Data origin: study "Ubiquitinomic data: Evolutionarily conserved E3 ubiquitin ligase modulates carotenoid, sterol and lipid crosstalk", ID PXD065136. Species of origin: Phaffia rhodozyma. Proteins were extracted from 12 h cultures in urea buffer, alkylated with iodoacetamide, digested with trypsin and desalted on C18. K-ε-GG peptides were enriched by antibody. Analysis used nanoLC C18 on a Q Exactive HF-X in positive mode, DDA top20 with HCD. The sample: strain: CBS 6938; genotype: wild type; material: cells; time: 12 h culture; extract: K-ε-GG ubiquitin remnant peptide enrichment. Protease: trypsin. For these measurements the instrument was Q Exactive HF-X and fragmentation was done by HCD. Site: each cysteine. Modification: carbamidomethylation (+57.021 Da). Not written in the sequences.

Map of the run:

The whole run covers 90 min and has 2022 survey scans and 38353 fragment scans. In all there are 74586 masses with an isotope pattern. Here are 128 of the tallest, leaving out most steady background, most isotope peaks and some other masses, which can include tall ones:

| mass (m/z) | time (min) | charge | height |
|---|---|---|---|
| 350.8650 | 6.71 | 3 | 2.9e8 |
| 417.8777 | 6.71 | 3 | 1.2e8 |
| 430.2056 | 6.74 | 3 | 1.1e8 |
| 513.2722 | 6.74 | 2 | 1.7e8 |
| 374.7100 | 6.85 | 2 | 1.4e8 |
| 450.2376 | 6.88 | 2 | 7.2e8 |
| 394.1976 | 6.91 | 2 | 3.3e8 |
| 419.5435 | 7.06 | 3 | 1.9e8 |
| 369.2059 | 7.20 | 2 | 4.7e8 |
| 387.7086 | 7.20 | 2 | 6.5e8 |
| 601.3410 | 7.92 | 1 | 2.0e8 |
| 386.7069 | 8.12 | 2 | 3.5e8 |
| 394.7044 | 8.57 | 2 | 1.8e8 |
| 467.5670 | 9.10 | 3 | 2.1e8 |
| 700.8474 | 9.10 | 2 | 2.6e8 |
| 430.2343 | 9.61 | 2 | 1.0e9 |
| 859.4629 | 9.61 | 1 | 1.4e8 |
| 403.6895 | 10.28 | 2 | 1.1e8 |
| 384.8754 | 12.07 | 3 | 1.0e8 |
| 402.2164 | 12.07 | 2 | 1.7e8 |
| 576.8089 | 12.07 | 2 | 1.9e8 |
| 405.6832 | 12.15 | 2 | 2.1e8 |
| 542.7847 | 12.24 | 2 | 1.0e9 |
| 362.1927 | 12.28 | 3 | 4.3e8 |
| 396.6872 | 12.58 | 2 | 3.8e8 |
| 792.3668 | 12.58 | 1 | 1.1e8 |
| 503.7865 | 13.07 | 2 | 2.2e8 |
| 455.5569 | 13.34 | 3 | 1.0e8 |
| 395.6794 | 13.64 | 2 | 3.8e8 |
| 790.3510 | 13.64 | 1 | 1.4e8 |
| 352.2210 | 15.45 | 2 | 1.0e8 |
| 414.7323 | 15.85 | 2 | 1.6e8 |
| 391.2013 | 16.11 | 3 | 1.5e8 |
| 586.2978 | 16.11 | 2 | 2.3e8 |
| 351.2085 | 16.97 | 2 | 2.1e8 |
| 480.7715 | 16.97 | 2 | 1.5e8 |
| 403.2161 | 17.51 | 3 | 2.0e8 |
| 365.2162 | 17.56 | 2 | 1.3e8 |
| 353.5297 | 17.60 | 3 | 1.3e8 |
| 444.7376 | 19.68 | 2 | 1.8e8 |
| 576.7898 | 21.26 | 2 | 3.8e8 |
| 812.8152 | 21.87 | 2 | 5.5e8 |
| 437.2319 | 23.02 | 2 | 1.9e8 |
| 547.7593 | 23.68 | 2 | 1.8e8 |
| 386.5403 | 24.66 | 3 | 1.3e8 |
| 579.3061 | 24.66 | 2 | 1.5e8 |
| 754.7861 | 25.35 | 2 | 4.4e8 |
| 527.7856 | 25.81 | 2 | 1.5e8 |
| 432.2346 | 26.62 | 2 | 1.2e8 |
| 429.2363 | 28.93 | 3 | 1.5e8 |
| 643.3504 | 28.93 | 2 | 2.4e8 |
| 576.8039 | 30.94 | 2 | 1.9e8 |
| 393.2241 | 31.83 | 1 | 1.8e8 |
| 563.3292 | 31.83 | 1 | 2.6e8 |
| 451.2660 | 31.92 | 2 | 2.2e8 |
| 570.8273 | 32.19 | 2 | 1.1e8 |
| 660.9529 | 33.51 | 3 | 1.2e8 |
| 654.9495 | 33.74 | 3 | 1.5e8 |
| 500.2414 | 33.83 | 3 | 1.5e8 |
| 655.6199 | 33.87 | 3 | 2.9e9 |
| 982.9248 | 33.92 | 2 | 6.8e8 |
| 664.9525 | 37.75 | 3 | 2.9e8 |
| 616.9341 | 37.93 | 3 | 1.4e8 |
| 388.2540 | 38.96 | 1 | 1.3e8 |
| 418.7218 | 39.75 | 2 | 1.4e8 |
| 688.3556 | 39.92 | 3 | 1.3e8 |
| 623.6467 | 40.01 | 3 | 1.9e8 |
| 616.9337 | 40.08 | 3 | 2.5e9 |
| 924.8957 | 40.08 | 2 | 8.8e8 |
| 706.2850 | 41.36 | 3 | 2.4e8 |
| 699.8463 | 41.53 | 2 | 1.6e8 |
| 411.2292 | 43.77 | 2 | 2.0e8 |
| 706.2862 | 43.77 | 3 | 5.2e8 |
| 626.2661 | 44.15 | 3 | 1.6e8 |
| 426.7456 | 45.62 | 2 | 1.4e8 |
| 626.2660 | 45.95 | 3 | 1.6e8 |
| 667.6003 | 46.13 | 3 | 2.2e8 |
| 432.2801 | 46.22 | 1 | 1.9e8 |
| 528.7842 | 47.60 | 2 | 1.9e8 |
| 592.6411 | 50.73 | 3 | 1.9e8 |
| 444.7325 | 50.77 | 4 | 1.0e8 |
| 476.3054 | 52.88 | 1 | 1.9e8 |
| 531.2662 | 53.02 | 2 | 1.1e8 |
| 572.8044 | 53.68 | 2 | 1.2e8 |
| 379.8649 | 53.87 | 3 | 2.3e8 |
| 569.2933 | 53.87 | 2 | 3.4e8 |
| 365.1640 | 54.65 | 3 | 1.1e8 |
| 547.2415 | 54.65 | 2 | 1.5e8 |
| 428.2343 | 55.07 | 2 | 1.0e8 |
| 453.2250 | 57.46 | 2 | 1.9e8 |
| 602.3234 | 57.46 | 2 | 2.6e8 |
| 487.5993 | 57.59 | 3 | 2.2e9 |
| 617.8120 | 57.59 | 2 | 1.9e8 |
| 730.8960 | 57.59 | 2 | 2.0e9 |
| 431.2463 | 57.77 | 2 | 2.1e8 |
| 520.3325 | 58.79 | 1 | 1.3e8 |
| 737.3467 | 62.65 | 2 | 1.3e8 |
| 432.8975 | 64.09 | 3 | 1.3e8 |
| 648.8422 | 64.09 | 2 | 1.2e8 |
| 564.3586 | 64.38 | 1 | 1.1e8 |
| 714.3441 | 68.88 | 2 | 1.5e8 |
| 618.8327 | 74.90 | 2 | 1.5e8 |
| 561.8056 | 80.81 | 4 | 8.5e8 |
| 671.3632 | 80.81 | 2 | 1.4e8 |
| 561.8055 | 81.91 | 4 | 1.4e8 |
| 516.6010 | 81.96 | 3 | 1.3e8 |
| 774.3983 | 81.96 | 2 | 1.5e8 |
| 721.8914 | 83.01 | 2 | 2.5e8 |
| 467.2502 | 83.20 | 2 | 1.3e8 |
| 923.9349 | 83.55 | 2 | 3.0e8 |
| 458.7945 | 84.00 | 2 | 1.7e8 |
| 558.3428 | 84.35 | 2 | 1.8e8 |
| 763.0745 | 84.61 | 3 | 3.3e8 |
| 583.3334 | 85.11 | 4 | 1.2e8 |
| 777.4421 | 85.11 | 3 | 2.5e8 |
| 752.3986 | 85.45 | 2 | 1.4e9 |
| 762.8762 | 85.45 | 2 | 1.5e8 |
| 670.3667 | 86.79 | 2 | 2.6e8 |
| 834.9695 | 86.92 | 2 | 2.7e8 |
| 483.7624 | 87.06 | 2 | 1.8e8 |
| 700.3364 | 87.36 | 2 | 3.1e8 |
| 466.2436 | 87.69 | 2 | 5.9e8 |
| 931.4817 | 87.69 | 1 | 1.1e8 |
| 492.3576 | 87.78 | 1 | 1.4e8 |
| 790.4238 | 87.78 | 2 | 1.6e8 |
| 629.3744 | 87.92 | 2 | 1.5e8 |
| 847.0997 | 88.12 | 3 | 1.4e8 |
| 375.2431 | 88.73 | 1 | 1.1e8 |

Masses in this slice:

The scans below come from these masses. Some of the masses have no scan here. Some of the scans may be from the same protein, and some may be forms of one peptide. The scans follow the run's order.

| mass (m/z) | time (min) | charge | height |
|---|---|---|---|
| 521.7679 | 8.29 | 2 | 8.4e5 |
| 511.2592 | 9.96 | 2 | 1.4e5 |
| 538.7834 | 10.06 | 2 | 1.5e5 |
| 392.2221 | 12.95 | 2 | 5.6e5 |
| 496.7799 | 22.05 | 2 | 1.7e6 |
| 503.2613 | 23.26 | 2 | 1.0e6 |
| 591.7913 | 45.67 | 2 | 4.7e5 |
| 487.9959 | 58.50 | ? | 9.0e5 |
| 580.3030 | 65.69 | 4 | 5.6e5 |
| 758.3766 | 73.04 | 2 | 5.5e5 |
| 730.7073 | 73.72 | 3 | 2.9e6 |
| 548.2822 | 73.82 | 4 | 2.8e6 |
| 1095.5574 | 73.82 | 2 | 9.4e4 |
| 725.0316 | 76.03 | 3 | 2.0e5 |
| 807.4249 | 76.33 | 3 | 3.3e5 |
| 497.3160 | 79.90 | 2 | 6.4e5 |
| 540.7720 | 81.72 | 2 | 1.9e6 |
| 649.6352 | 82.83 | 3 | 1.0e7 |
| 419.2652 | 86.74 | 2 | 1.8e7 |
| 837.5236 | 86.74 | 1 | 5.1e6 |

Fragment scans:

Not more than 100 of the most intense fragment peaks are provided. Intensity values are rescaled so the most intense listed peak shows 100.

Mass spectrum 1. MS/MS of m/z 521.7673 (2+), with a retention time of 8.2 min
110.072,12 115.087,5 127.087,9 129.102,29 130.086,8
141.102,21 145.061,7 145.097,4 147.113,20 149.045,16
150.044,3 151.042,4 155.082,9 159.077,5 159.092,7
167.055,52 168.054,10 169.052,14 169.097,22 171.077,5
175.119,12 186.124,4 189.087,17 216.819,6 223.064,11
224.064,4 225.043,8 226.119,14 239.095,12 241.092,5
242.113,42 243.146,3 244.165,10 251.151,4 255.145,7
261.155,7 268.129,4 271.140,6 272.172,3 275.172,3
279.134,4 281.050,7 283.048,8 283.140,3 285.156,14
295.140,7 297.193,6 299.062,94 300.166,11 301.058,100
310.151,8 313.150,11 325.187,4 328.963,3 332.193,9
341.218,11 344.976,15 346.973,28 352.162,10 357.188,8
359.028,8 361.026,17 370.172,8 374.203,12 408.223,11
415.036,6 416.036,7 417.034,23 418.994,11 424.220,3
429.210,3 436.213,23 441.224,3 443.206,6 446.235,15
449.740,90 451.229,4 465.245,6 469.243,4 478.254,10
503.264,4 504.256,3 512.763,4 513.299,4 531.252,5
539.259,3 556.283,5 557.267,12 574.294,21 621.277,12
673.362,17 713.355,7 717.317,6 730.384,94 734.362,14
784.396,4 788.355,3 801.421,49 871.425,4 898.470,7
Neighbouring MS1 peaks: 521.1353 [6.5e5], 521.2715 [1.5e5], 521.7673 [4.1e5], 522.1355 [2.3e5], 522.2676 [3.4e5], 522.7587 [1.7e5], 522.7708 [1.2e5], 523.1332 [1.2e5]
Peaks accounted for:
mz,ion
147.113,y1 +K
275.172,y2 +Q
332.193,y3 +G
446.235,y4 +N
574.294,y5 +Q
673.362,y6 +V
730.384,y7 +G
801.421,y8 +A
898.470,y9 +P
449.740,y9++
478.254,y10++ +G
145.061,b2 +SG
242.113,b3 +P
313.150,b4 +A
370.172,b5 +G
469.243,b6 +V
129.102,y1-H2O
130.086,y1-NH3
429.210,y4-NH3
557.267,y5-NH3
279.134,y5-NH3++
713.355,y7-NH3
784.396,y8-NH3
441.224,y9-NH3++
295.140,b4-H2O
352.162,b5-H2O
451.229,b6-H2O
285.156,a4
512.763,precursor-H2O++
226.119,internal GPA
283.140,internal GPAG
325.187,internal PAGV
Peptide matches:
* SGPAGVQNGQK [confident, 99%]
From: U2 small nuclear ribonucleoprotein A' (A0A0F7SW45, Phaffia rhodozyma)

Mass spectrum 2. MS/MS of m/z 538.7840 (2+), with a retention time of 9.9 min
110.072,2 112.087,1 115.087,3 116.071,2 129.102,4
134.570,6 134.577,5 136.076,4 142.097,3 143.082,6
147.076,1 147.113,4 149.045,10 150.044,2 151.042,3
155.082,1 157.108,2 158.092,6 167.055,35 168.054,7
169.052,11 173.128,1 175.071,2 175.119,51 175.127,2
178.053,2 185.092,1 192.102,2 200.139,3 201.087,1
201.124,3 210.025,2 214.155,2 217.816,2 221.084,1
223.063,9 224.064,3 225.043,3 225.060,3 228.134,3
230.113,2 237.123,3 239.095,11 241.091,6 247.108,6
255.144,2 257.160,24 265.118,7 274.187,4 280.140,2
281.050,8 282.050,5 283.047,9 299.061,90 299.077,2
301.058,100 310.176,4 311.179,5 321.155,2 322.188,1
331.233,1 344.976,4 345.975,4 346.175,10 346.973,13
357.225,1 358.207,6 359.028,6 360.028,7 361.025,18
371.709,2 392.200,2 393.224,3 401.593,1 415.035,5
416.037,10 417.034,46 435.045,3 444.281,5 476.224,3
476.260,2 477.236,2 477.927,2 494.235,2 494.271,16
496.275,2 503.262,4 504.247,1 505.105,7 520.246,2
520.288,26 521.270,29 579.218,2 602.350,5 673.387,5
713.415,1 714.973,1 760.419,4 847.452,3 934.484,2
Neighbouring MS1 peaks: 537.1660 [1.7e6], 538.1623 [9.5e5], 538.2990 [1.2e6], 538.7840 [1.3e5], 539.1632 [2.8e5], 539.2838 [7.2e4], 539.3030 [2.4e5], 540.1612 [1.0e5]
Peaks accounted for:
mz,ion
147.113,y1 +K
444.281,y4 +PVT
602.350,y6 +SA
673.387,y7 +A
760.419,y8 +S
847.452,y9 +S
934.484,y10 +S
503.262,y11++ +A
143.082,b2 +AA
230.113,b3 +S
129.102,y1-H2O
371.709,y8-H2O++
115.087,a2
Peptide matches:
* AASSSASAPVTK [probable, 90%]
From: U2 small nuclear ribonucleoprotein A' (A0A0F7SW45, Phaffia rhodozyma)

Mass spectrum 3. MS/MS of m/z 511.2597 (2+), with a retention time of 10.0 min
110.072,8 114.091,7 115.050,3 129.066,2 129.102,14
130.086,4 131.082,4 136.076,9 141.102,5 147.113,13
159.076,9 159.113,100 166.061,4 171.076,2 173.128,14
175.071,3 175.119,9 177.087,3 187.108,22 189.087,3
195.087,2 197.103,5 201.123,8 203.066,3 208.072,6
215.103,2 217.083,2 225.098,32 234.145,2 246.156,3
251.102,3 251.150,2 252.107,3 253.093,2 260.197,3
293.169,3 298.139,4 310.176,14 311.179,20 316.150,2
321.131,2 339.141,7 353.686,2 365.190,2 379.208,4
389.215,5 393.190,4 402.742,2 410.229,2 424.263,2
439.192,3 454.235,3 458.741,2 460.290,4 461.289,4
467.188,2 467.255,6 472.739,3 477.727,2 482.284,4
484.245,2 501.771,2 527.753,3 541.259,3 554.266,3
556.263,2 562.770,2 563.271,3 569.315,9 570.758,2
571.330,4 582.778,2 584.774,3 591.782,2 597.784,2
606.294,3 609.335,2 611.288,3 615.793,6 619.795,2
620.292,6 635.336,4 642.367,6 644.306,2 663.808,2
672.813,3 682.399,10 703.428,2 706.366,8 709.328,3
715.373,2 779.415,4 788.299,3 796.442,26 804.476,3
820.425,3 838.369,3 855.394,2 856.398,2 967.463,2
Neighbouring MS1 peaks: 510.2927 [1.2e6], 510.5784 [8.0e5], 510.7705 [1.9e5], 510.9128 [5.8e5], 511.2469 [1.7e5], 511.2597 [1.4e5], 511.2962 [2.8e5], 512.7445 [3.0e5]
Peaks accounted for:
mz,ion
175.119,y1 +R
246.156,y2 +A
393.190,y3 +M[Oxidation]
706.366,y5 +AK[GG]
353.686,y5++
410.229,y6++ +L
203.066,b2 +DS
316.150,b3 +L
571.330,y4-CH4SO
642.367,y5-CH4SO
298.139,b3-H2O
175.071,a2
Peptide matches:
* DSLAK[GG]M[Oxidation]AR [probable, 90%]
From: Predicted transporter ADD1 (Major facilitator superfamily) (A0A0F7SJJ8, Phaffia rhodozyma)

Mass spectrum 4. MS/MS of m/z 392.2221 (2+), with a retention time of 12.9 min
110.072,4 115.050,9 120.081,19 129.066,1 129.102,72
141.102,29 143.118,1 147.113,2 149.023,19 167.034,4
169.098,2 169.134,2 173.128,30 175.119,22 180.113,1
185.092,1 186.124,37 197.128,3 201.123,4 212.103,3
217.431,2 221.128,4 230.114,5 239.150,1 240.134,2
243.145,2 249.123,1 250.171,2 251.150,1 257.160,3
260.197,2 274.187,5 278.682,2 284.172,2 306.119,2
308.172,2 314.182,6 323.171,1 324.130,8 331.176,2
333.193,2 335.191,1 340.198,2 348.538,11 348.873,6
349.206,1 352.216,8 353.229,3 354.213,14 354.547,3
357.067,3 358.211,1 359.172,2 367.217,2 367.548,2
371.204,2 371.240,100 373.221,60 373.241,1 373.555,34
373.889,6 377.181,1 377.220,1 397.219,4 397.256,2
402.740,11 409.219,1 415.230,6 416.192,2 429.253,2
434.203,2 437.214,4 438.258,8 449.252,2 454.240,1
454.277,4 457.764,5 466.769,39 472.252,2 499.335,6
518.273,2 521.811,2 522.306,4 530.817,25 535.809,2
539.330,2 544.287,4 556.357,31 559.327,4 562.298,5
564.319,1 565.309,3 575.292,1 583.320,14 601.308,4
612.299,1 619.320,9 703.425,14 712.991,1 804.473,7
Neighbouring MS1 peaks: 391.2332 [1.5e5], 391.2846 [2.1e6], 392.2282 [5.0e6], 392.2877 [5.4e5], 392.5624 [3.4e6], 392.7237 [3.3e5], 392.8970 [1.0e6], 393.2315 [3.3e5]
Peaks accounted for:
mz,ion
147.113,y1 +K
260.197,y2 +I
397.256,y3 +H
454.277,y4 +G
583.320,y5 +E
201.123,b2 +SL
129.102,y1-H2O
565.309,y5-H2O
619.320,b6-H2O
173.128,a2
110.072,H immonium
Peptide matches:
* SLEGHIK [likely, 75%]
From: Fatty acid synthase complex subunit beta (A0A0F7SU12, Phaffia rhodozyma), if the peptide is right

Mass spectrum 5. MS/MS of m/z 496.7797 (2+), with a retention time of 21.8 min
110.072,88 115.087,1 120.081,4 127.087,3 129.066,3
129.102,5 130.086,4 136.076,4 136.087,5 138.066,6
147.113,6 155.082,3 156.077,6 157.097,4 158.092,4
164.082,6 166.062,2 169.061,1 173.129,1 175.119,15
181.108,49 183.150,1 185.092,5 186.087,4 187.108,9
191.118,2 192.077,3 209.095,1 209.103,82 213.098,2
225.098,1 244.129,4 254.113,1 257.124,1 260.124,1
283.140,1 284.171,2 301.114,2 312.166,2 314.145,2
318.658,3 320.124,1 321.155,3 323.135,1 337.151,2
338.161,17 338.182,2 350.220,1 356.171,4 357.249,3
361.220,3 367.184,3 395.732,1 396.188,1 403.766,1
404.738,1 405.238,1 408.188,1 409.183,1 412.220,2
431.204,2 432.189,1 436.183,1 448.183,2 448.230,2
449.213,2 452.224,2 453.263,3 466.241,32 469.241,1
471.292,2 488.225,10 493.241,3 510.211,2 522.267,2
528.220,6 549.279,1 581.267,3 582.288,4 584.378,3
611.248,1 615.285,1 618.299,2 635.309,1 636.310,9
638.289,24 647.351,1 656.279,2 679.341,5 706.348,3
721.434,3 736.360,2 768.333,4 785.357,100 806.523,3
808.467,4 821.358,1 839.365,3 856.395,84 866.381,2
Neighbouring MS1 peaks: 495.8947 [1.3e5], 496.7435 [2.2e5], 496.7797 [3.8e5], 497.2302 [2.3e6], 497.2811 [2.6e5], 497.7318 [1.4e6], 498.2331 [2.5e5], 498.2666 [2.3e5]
Peaks accounted for:
mz,ion
147.113,y1 +K
357.249,y3 +PL
471.292,y4 +N
584.378,y5 +I
721.434,y6 +H
361.220,y6++
808.467,y7 +S
404.738,y7++
453.263,y8++ +P
185.092,b2 +SP
409.183,b4 +SH
522.267,b5 +I
636.310,b6 +N
318.658,b6++
367.184,b7++ +P
129.102,y1-H2O
130.086,y1-NH3
395.732,y7-H2O++
254.113,b3-H2O
618.299,b6-H2O
157.097,a2
244.129,a3
452.224,internal SHIN
549.279,internal PSHIN
110.072,H immonium
405.238,y7++ isotope
Peptide matches:
* SPSHINPLK [confident, 99%]
From: U2 small nuclear ribonucleoprotein A' (A0A0F7SW45, Phaffia rhodozyma)
Probable second peptide in the scan: HAFGDQYR, charge 2, m/z 497.23; its peaks: y1 175.119, b2 209.103, y2 338.182, b3 356.171, y3 466.241, b5 528.220, y4 581.267, y5 638.289, b6 656.279, y6 785.357, y7 856.395

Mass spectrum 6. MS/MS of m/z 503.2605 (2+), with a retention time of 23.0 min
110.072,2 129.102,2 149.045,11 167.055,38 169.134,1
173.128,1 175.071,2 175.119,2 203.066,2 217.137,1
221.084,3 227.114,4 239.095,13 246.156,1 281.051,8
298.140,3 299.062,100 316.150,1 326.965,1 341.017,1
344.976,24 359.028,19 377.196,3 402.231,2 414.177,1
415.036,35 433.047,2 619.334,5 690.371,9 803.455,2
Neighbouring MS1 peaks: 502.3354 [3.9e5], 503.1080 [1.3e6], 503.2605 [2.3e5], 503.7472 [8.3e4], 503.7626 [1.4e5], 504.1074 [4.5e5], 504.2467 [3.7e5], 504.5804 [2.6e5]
Compared with scan 3, this peptide measures about 16.00 Da lighter. Recurring here: scan 3's b2, b3, y1 and y2. Moved by the same mass, divided by the ion's charge: scan 3's y3 to 377.196, y5 to 690.371, y6++ to 402.231.
Peaks accounted for:
mz,ion
175.119,y1 +R
246.156,y2 +A
377.196,y3 +M
619.334,y4 +K[GG]
690.371,y5 +A
803.455,y6 +L
402.231,y6++
203.066,b2 +DS
316.150,b3 +L
298.140,b3-H2O
175.071,a2
Peptide matches:
* DSLAK[GG]MAR [probable, 90%]
From: Predicted transporter ADD1 (Major facilitator superfamily) (A0A0F7SJJ8, Phaffia rhodozyma)

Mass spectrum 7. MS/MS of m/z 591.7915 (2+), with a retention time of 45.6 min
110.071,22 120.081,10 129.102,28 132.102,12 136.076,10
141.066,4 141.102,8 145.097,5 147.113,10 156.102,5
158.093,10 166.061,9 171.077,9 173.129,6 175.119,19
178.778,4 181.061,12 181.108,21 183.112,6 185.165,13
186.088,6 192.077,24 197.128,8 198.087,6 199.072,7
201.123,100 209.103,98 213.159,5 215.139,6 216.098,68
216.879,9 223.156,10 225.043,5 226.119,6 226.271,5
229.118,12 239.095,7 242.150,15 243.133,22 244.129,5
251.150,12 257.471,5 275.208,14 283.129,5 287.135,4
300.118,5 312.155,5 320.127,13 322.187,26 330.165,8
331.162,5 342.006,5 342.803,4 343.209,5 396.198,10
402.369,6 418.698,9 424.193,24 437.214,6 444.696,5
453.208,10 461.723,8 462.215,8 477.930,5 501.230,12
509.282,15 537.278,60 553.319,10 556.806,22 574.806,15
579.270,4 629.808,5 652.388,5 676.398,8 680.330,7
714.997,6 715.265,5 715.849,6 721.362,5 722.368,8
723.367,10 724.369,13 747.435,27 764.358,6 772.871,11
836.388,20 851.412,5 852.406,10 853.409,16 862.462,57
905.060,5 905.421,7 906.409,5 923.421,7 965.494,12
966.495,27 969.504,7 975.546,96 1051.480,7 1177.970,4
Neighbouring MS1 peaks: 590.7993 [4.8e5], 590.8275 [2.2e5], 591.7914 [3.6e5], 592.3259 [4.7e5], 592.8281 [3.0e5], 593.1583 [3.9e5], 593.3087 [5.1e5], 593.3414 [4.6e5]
Peaks accounted for:
mz,ion
132.102,y1 +L
462.215,y4 +DSQ
216.098,b2 +TN
287.135,b3 +A
424.193,b4 +H
537.278,b5 +L
721.362,b7 +PS
836.388,b8 +D
418.698,b8++
923.421,b9 +S
1051.480,b10 +Q
242.150,y2-H2O
243.133,y2-NH3
330.165,y3-NH3
198.087,b2-H2O
199.072,b2-NH3
453.208,b9-H2O++
396.198,a4
509.282,a5
300.118,internal PSD
322.187,internal AHL
110.071,H immonium
Peptide matches:
* TNAHLPSDSQL [confident, 99%]
From: Fatty acid synthase complex subunit beta (A0A0F7SU12, Phaffia rhodozyma)

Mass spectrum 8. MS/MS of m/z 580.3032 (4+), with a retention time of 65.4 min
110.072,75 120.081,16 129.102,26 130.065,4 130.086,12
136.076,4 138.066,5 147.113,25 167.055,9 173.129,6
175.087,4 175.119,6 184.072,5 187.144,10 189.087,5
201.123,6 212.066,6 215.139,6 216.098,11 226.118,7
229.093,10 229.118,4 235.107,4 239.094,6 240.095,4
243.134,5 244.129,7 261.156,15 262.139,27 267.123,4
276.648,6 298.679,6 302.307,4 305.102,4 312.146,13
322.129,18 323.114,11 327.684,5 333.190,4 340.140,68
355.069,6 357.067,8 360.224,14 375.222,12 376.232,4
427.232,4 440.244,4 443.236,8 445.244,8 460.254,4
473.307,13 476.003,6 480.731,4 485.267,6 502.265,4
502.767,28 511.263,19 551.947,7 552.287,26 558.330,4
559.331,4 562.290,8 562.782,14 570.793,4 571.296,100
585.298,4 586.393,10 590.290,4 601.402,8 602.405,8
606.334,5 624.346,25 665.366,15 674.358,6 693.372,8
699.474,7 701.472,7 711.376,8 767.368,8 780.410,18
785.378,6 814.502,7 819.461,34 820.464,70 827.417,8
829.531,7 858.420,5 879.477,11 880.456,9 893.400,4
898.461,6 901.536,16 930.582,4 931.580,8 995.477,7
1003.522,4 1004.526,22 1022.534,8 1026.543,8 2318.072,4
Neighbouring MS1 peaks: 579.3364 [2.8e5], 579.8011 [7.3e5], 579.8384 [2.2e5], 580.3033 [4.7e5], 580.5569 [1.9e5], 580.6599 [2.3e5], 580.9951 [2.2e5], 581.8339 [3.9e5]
Peaks accounted for:
mz,ion
175.119,y1 +R
443.236,y4 +NGP
693.372,y6 +LH
780.410,y7 +S
879.477,y8 +V
440.244,y8++
1026.543,y9 +F
827.417,y15++
551.947,y15+++
552.287,b5
276.648,b5++
665.366,b6 +L
333.190,b6++
590.290,b11++
110.072,H immonium
120.081,F immonium
Peptide matches:
* KTNAHLPSDSQLFVSLHNGPR [probable, 90%]
From: Fatty acid synthase complex subunit beta (A0A0F7SU12, Phaffia rhodozyma)

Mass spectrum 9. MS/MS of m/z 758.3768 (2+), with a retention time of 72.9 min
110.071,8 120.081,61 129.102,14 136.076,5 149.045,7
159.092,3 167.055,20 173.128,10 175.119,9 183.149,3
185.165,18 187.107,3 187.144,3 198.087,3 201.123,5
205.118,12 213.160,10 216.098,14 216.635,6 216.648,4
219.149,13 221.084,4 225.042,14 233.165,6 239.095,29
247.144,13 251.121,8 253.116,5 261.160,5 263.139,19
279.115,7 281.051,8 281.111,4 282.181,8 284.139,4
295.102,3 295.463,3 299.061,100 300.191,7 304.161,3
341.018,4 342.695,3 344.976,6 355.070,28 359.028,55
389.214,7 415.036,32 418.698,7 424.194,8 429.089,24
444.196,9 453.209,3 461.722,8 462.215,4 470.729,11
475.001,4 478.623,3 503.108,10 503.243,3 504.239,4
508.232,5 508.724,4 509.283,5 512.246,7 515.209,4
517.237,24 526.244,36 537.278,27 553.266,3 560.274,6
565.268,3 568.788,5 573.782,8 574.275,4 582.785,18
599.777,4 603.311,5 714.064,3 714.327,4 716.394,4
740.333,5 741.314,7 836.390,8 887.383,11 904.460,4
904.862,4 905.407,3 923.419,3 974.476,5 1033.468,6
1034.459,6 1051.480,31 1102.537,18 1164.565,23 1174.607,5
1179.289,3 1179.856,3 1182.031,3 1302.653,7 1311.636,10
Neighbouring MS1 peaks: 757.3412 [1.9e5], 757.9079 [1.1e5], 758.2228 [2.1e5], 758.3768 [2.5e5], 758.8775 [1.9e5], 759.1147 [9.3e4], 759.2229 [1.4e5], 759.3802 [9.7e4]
Compared with scan 7, this peptide measures about 333.17 Da heavier. Shared peaks include scan 7's b2, b4, b5, b8, b8++, b9 and b10.
Peaks accounted for:
mz,ion
205.118,y2 +VS
216.098,b2 +TN
424.194,b4 +AH
537.278,b5 +L
836.390,b8 +PSD
418.698,b8++
923.419,b9 +S
462.215,b9++
1051.480,b10 +Q
526.244,b10++
1164.565,b11 +L
582.785,b11++
1311.636,b12 +F
187.107,y2-H2O
198.087,b2-H2O
905.407,b9-H2O
453.209,b9-H2O++
1033.468,b10-H2O
1034.459,b10-NH3
517.237,b10-H2O++
573.782,b11-H2O++
574.275,b11-NH3++
509.283,a5
515.209,internal PSDSQ
110.071,H immonium
120.081,F immonium
Peptide matches:
* TNAHLPSDSQLFVS [confident, 99%]
From: Fatty acid synthase complex subunit beta (A0A0F7SU12, Phaffia rhodozyma)

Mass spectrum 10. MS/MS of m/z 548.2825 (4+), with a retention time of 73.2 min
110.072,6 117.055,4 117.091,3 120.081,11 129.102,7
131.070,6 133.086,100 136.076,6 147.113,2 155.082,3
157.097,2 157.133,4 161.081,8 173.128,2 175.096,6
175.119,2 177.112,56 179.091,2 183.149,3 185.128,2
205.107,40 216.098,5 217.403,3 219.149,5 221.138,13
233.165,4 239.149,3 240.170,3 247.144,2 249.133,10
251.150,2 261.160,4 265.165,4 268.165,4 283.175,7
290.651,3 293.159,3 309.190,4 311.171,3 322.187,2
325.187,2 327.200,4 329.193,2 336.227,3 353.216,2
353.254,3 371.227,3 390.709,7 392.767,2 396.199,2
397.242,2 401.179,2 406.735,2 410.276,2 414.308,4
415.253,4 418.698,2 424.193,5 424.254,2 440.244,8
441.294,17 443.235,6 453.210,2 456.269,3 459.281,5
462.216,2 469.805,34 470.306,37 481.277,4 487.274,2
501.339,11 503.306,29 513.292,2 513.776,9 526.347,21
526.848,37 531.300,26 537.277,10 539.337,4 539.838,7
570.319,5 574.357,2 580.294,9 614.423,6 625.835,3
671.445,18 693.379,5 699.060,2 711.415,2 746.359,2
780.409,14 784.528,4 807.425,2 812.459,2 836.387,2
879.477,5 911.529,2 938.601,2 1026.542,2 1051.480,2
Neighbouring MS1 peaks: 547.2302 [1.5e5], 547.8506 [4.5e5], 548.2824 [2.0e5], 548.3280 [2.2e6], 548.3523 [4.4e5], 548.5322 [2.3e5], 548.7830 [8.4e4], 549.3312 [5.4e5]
Compared with scan 8, this peptide measures about 128.08 Da lighter. Shared peaks include that scan's y1, y4, y6, y7, y8, y8++ and y9. Shifted by that mass: that scan's b5 to 424.193 (b4 here), b6 to 537.277 (b5 here).
Peaks accounted for:
mz,ion
175.119,y1 +R
329.193,y3 +GP
443.235,y4 +N
580.294,y5 +H
290.651,y5++
693.379,y6 +L
780.409,y7 +S
390.709,y7++
879.477,y8 +V
440.244,y8++
1026.542,y9 +F
513.776,y9++
570.319,y10++ +L
216.098,b2 +TN
424.193,b4 +AH
537.277,b5 +L
836.387,b8 +PSD
418.698,b8++
462.216,b9++ +S
1051.480,b10 +Q
625.835,y11-NH3++
453.210,b9-H2O++
396.199,a4
110.072,H immonium
120.081,F immonium
Peptide matches:
* TNAHLPSDSQLFVSLHNGPR [confident, 99%]
From: Fatty acid synthase complex subunit beta (A0A0F7SU12, Phaffia rhodozyma)

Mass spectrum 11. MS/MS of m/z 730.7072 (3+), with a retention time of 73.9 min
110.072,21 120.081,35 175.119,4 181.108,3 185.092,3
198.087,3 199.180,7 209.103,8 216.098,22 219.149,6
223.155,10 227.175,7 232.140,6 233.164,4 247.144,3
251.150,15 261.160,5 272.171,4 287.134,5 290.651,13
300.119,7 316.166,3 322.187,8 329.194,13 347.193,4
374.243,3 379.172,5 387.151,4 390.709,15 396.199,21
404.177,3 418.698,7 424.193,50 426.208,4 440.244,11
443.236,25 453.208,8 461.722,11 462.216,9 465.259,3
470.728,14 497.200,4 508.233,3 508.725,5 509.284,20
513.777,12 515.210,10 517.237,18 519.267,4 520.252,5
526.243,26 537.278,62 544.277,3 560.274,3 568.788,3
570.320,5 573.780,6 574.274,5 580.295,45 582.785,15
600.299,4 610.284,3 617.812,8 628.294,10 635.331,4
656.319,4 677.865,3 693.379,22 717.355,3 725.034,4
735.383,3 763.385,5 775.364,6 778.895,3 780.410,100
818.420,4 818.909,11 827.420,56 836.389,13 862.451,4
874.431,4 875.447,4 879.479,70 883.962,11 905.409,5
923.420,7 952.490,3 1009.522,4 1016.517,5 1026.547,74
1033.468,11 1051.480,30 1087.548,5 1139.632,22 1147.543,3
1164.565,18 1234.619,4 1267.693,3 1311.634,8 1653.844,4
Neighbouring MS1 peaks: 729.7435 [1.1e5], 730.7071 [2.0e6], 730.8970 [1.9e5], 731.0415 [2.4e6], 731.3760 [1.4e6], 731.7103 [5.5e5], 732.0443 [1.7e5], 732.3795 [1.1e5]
The same neutral mass as scan 10, at another charge. The peaks in common include that scan's y6, y7, y7++, y8, y8++, y9, y9++ and y10++.
Peaks accounted for:
mz,ion
175.119,y1 +R
272.171,y2 +P
329.194,y3 +G
443.236,y4 +N
580.295,y5 +H
290.651,y5++
693.379,y6 +L
347.193,y6++
780.410,y7 +S
390.709,y7++
879.479,y8 +V
440.244,y8++
1026.547,y9 +F
513.777,y9++
1139.632,y10 +L
570.320,y10++
1267.693,y11 +Q
677.865,y12++ +S
735.383,y13++ +D
778.895,y14++ +S
1653.844,y15 +P
827.420,y15++
883.962,y16++ +L
952.490,y17++ +H
635.331,y17+++
216.098,b2 +TN
287.134,b3 +A
424.193,b4 +H
537.278,b5 +L
836.389,b8 +PSD
418.698,b8++
923.420,b9 +S
462.216,b9++
1051.480,b10 +Q
526.243,b10++
1164.565,b11 +L
582.785,b11++
1311.634,b12 +F
656.319,b12++
426.208,y4-NH3
763.385,y7-NH3
862.451,y8-NH3
1009.522,y9-NH3
818.420,y15-H2O++
818.909,y15-NH3++
875.447,y16-NH3++
198.087,b2-H2O
519.267,b5-H2O
520.252,b5-NH3
905.409,b9-H2O
453.208,b9-H2O++
1033.468,b10-H2O
517.237,b10-H2O++
1147.543,b11-NH3
573.780,b11-H2O++
574.274,b11-NH3++
396.199,a4
509.284,a5
725.034,precursor-NH3+++
181.108,internal AH-CO
185.092,internal PS
209.103,internal AH
219.149,internal FV-CO
223.155,internal HL-CO
233.164,internal LF-CO
247.144,internal FV
251.150,internal HL
261.160,internal LF
300.119,internal PSD
322.187,internal AHL
387.151,internal PSDS
515.210,internal PSDSQ
628.294,internal PSDSQL
110.072,H immonium
120.081,F immonium
Peptide matches:
* TNAHLPSDSQLFVSLHNGPR [confident, 99%]
From: Fatty acid synthase complex subunit beta (A0A0F7SU12, Phaffia rhodozyma)

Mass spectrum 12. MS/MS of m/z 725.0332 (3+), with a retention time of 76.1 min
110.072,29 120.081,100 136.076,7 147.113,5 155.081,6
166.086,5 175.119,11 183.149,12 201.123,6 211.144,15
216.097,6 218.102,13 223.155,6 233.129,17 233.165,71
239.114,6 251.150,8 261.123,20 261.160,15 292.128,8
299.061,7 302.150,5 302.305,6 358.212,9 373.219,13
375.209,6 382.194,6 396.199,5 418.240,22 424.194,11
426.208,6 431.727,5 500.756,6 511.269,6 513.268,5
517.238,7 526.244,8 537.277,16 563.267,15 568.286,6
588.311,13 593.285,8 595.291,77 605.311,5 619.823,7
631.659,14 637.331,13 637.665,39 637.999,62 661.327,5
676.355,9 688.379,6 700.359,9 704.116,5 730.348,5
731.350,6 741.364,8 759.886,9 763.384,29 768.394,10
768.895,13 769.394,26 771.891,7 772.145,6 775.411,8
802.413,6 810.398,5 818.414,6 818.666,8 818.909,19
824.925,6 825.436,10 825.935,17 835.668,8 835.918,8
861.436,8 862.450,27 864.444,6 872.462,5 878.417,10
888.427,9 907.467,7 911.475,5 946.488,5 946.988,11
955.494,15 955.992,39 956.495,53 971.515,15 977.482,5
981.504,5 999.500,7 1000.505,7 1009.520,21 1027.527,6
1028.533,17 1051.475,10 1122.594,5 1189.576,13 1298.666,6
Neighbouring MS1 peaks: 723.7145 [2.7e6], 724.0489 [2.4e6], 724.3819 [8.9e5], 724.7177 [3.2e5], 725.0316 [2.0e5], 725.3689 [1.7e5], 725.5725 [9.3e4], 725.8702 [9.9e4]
Compared with scan 11, the neutral mass is about 17.02 Da lighter. The peaks in common include scan 11's b2, b4, b5, b10, b10++ and y1. Moved by the same mass, divided by the ion's charge: that scan's y4 to 426.208, y5 to 563.267, y6 to 676.355, y7 to 763.384, y7++ to 382.194.
Peaks accounted for:
mz,ion
175.119,y1 +R
426.208,y4 +N[Ammonia-loss]GP
563.267,y5 +H
676.355,y6 +L
763.384,y7 +S
382.194,y7++
862.450,y8 +V
431.727,y8++
1009.520,y9 +F
1122.594,y10 +L
818.909,y15++
216.097,b2 +TN
424.194,b4 +AH
537.277,b5 +L
1051.475,b10
526.244,b10++
810.398,y15-NH3++
517.238,b10-H2O++
396.199,a4
110.072,H immonium
120.081,F immonium
Peptide matches:
* TNAHLPSDSQLFVSLHN[Ammonia-loss]GPR [likely, 70%]
From: Fatty acid synthase complex subunit beta (A0A0F7SU12, Phaffia rhodozyma), if the peptide is right

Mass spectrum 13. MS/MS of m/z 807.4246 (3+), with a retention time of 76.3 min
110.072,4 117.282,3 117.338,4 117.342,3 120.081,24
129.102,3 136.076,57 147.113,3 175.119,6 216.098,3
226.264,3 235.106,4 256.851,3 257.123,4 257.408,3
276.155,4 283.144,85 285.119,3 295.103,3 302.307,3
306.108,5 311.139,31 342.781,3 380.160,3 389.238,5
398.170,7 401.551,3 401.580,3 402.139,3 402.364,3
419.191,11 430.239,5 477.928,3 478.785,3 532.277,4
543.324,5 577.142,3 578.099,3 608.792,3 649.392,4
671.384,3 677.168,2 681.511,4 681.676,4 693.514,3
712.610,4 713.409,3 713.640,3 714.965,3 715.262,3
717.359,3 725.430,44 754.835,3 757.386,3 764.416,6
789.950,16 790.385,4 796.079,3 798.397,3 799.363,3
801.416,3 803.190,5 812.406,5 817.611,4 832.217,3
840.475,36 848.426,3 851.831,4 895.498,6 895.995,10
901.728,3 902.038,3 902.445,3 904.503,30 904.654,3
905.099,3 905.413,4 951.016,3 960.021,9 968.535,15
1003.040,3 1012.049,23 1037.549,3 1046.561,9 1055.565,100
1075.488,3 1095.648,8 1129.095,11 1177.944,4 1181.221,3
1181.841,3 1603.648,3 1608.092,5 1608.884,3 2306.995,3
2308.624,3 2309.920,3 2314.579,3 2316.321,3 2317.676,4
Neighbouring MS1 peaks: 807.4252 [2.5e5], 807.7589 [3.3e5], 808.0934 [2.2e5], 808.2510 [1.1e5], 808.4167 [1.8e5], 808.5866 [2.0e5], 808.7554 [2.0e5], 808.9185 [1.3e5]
Peaks accounted for:
mz,ion
175.119,y1 +R
430.239,y4 +GPT
543.324,y5 +L
671.384,y6 +Q
1095.648,y10
725.430,y13++ +PTR
789.950,y14++ +E
840.475,y15++ +T
904.503,y16++ +Q
968.535,y17++ +Q
1012.049,y18++ +S
1055.565,y19++ +S
1129.095,y20++ +F
311.139,b2 +YF
398.170,b3 +S
895.498,y16-H2O++
895.995,y16-NH3++
960.021,y17-NH3++
1003.040,y18-H2O++
1046.561,y19-H2O++
380.160,b3-H2O
283.144,a2
801.416,precursor-H2O+++
216.098,internal SQ
235.106,internal FS
257.123,internal QQ
120.081,F immonium
136.076,Y immonium
Peptide matches:
* YFSSQQTEPTRPLTIQLGPTR [confident, 99%]
From: Fatty acid synthase complex subunit beta (A0A0F7SU12, Phaffia rhodozyma)

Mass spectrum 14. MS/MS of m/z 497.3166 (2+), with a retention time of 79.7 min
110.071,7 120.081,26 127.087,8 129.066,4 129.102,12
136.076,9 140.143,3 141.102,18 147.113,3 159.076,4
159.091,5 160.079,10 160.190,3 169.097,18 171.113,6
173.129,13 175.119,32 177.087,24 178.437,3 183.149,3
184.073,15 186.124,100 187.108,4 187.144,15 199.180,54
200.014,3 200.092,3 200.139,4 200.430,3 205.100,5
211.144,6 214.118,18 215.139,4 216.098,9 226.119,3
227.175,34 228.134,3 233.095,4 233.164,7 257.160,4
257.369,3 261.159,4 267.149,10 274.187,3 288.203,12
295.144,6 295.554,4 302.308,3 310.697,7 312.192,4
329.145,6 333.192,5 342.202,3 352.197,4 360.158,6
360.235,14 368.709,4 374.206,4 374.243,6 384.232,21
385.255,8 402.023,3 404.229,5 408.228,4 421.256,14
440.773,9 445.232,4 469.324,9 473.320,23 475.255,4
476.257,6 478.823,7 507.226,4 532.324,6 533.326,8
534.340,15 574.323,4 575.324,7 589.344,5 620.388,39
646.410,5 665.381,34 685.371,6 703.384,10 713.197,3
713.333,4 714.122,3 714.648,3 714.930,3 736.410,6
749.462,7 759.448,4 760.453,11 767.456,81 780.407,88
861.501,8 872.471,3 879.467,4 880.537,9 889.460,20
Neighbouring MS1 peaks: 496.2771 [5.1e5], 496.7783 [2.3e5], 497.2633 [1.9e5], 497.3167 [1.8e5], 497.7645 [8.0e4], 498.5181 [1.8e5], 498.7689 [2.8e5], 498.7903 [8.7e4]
Peaks accounted for:
mz,ion
175.119,y1 +R
360.235,y3 +GK
473.320,y4 +I
620.388,y5 +F
310.697,y5++
767.456,y6 +F
384.232,y6++
880.537,y7 +L
440.773,y7++
227.175,b2 +LL
374.243,b3 +F
199.180,a2
408.228,internal LFF
120.081,F immonium
Peptide matches:
* LLFFIGKR [confident, 99%]
From: Fatty acid synthase complex subunit beta (A0A0F7SU12, Phaffia rhodozyma)
Probable second peptide in the scan: NVDMLFVR, charge 2, m/z 497.26; its peaks: b2 214.118, y2 274.187, b3 329.145, y3 421.256, y4 534.340, y5 665.381, y6 780.407

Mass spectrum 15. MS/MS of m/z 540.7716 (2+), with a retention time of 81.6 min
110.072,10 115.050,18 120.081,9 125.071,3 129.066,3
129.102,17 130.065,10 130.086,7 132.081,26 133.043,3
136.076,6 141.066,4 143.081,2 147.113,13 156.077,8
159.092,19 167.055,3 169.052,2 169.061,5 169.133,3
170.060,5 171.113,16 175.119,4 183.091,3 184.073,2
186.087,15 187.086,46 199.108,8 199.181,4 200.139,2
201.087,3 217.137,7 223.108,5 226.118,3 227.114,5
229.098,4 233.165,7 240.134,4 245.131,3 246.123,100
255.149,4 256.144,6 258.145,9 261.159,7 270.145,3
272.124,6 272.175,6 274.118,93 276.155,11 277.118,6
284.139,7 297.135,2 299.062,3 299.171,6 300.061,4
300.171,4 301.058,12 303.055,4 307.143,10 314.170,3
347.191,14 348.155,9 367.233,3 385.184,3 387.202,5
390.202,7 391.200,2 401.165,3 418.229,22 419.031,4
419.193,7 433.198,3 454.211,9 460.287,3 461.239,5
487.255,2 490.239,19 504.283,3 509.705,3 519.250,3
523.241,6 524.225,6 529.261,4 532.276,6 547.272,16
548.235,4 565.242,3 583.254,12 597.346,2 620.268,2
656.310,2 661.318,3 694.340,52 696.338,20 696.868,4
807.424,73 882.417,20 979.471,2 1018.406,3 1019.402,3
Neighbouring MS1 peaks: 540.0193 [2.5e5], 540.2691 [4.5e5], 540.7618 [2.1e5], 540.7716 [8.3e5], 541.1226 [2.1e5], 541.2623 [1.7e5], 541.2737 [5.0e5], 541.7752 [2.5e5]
Peaks accounted for:
mz,ion
147.113,y1 +K
276.155,y2 +E
347.191,y3 +A
418.229,y4 +A
547.272,y5 +E
694.340,y6 +F
807.424,y7 +L
274.118,b2 +SW
387.202,b3 +L
129.102,y1-H2O
130.086,y1-NH3
258.145,y2-H2O
529.261,y5-H2O
246.123,a2
143.081,internal AA
201.087,internal EA
233.165,internal LF-CO
261.159,internal LF
272.124,internal EAA
272.175,internal WL-CO
277.118,internal FE
300.171,internal WL
348.155,internal FEA
390.202,internal LFE
401.165,internal EAAE
419.193,internal FEAA
461.239,internal LFEA
120.081,F immonium
159.092,W immonium
Peptide matches:
* SWLFEAAEK [confident, 99%]
From: Fatty acid synthase complex subunit beta (A0A0F7SU12, Phaffia rhodozyma)

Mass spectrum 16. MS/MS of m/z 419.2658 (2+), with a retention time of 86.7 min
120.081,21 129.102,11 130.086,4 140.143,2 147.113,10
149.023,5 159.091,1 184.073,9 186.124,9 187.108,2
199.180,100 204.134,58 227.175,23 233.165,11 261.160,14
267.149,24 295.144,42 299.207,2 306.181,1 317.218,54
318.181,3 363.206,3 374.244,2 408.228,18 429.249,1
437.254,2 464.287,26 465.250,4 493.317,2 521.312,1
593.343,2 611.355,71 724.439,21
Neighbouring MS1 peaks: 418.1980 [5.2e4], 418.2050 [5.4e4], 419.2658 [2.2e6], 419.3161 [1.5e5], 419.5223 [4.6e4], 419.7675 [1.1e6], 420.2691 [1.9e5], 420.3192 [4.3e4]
Against scan 14, this peptide measures about 156.10 Da lighter. Shared peaks include that scan's b2 and b3. Shifted by that mass, divided by the ion's charge: that scan's y3 to 204.134 (y2 here), y4 to 317.218 (y3 here), y5 to 464.287 (y4 here), y6 to 611.355 (y5 here), y6++ to 306.181 (y5++ here).
Peaks accounted for:
mz,ion
147.113,y1 +K
204.134,y2 +G
317.218,y3 +I
464.287,y4 +F
611.355,y5 +F
306.181,y5++
724.439,y6 +L
227.175,b2 +LL
374.244,b3 +F
521.312,b4 +F
129.102,y1-H2O
130.086,y1-NH3
186.124,y2-H2O
187.108,y2-NH3
299.207,y3-H2O
199.180,a2
493.317,a4
233.165,internal LF-CO
261.160,internal LF
267.149,internal FF-CO
295.144,internal FF
318.181,internal FIG
408.228,internal LFF
465.250,internal FFIG
120.081,F immonium
Peptide matches:
* LLFFIGK [confident, 99%]
From: Fatty acid synthase complex subunit beta (A0A0F7SU12, Phaffia rhodozyma)

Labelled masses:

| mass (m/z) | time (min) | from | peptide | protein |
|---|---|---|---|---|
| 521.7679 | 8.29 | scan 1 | SGPAGVQNGQK | U2 small nuclear ribonucleoprotein A' (A0A0F7SW45) |
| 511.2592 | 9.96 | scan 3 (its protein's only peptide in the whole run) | DSLAK[GG]M[Oxidation]AR | Predicted transporter ADD1 (Major facilitator superfamily) (A0A0F7SJJ8) (rests on one peptide) |
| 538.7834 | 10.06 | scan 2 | AASSSASAPVTK | U2 small nuclear ribonucleoprotein A' (A0A0F7SW45) |
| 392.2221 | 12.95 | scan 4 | SLEGHIK (uncertain) | Fatty acid synthase complex subunit beta (A0A0F7SU12), if the peptide is right |
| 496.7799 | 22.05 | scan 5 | SPSHINPLK | U2 small nuclear ribonucleoprotein A' (A0A0F7SW45) |
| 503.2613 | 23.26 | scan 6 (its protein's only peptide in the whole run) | DSLAK[GG]MAR | Predicted transporter ADD1 (Major facilitator superfamily) (A0A0F7SJJ8) (rests on one peptide) |
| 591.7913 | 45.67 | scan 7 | TNAHLPSDSQL | Fatty acid synthase complex subunit beta (A0A0F7SU12) |
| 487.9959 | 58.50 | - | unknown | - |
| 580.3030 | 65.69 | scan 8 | KTNAHLPSDSQLFVSLHNGPR | Fatty acid synthase complex subunit beta (A0A0F7SU12) |
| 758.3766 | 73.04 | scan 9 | TNAHLPSDSQLFVS | Fatty acid synthase complex subunit beta (A0A0F7SU12) |
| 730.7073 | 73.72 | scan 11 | TNAHLPSDSQLFVSLHNGPR | Fatty acid synthase complex subunit beta (A0A0F7SU12) |
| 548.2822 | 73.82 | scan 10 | TNAHLPSDSQLFVSLHNGPR | Fatty acid synthase complex subunit beta (A0A0F7SU12) |
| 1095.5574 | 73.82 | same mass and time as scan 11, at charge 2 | TNAHLPSDSQLFVSLHNGPR | Fatty acid synthase complex subunit beta (A0A0F7SU12) |
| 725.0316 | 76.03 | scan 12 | TNAHLPSDSQLFVSLHN[Ammonia-loss]GPR (uncertain) | Fatty acid synthase complex subunit beta (A0A0F7SU12), if the peptide is right |
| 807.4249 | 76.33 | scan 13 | YFSSQQTEPTRPLTIQLGPTR | Fatty acid synthase complex subunit beta (A0A0F7SU12) |
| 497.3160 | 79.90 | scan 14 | LLFFIGKR | Fatty acid synthase complex subunit beta (A0A0F7SU12) |
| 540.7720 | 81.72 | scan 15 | SWLFEAAEK | Fatty acid synthase complex subunit beta (A0A0F7SU12) |
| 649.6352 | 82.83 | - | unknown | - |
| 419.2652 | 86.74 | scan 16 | LLFFIGK | Fatty acid synthase complex subunit beta (A0A0F7SU12) |
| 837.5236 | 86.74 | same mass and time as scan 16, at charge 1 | LLFFIGK | Fatty acid synthase complex subunit beta (A0A0F7SU12) |

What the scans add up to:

- Scans 1, 2 and 5: 3 peptides of U2 small nuclear ribonucleoprotein A' (A0A0F7SW45, Phaffia rhodozyma). These scans cover residues 12-20 and 186-208 of its 251 residues.
- Scans 7, 8, 9, 10, 11, 13, 14, 15 and 16: 8 peptides of Fatty acid synthase complex subunit beta (A0A0F7SU12, Phaffia rhodozyma). These scans cover residues 7-27, 175-183, 336-343 and 389-409 of its 1910 residues. Scans 4 and 12 may belong here too.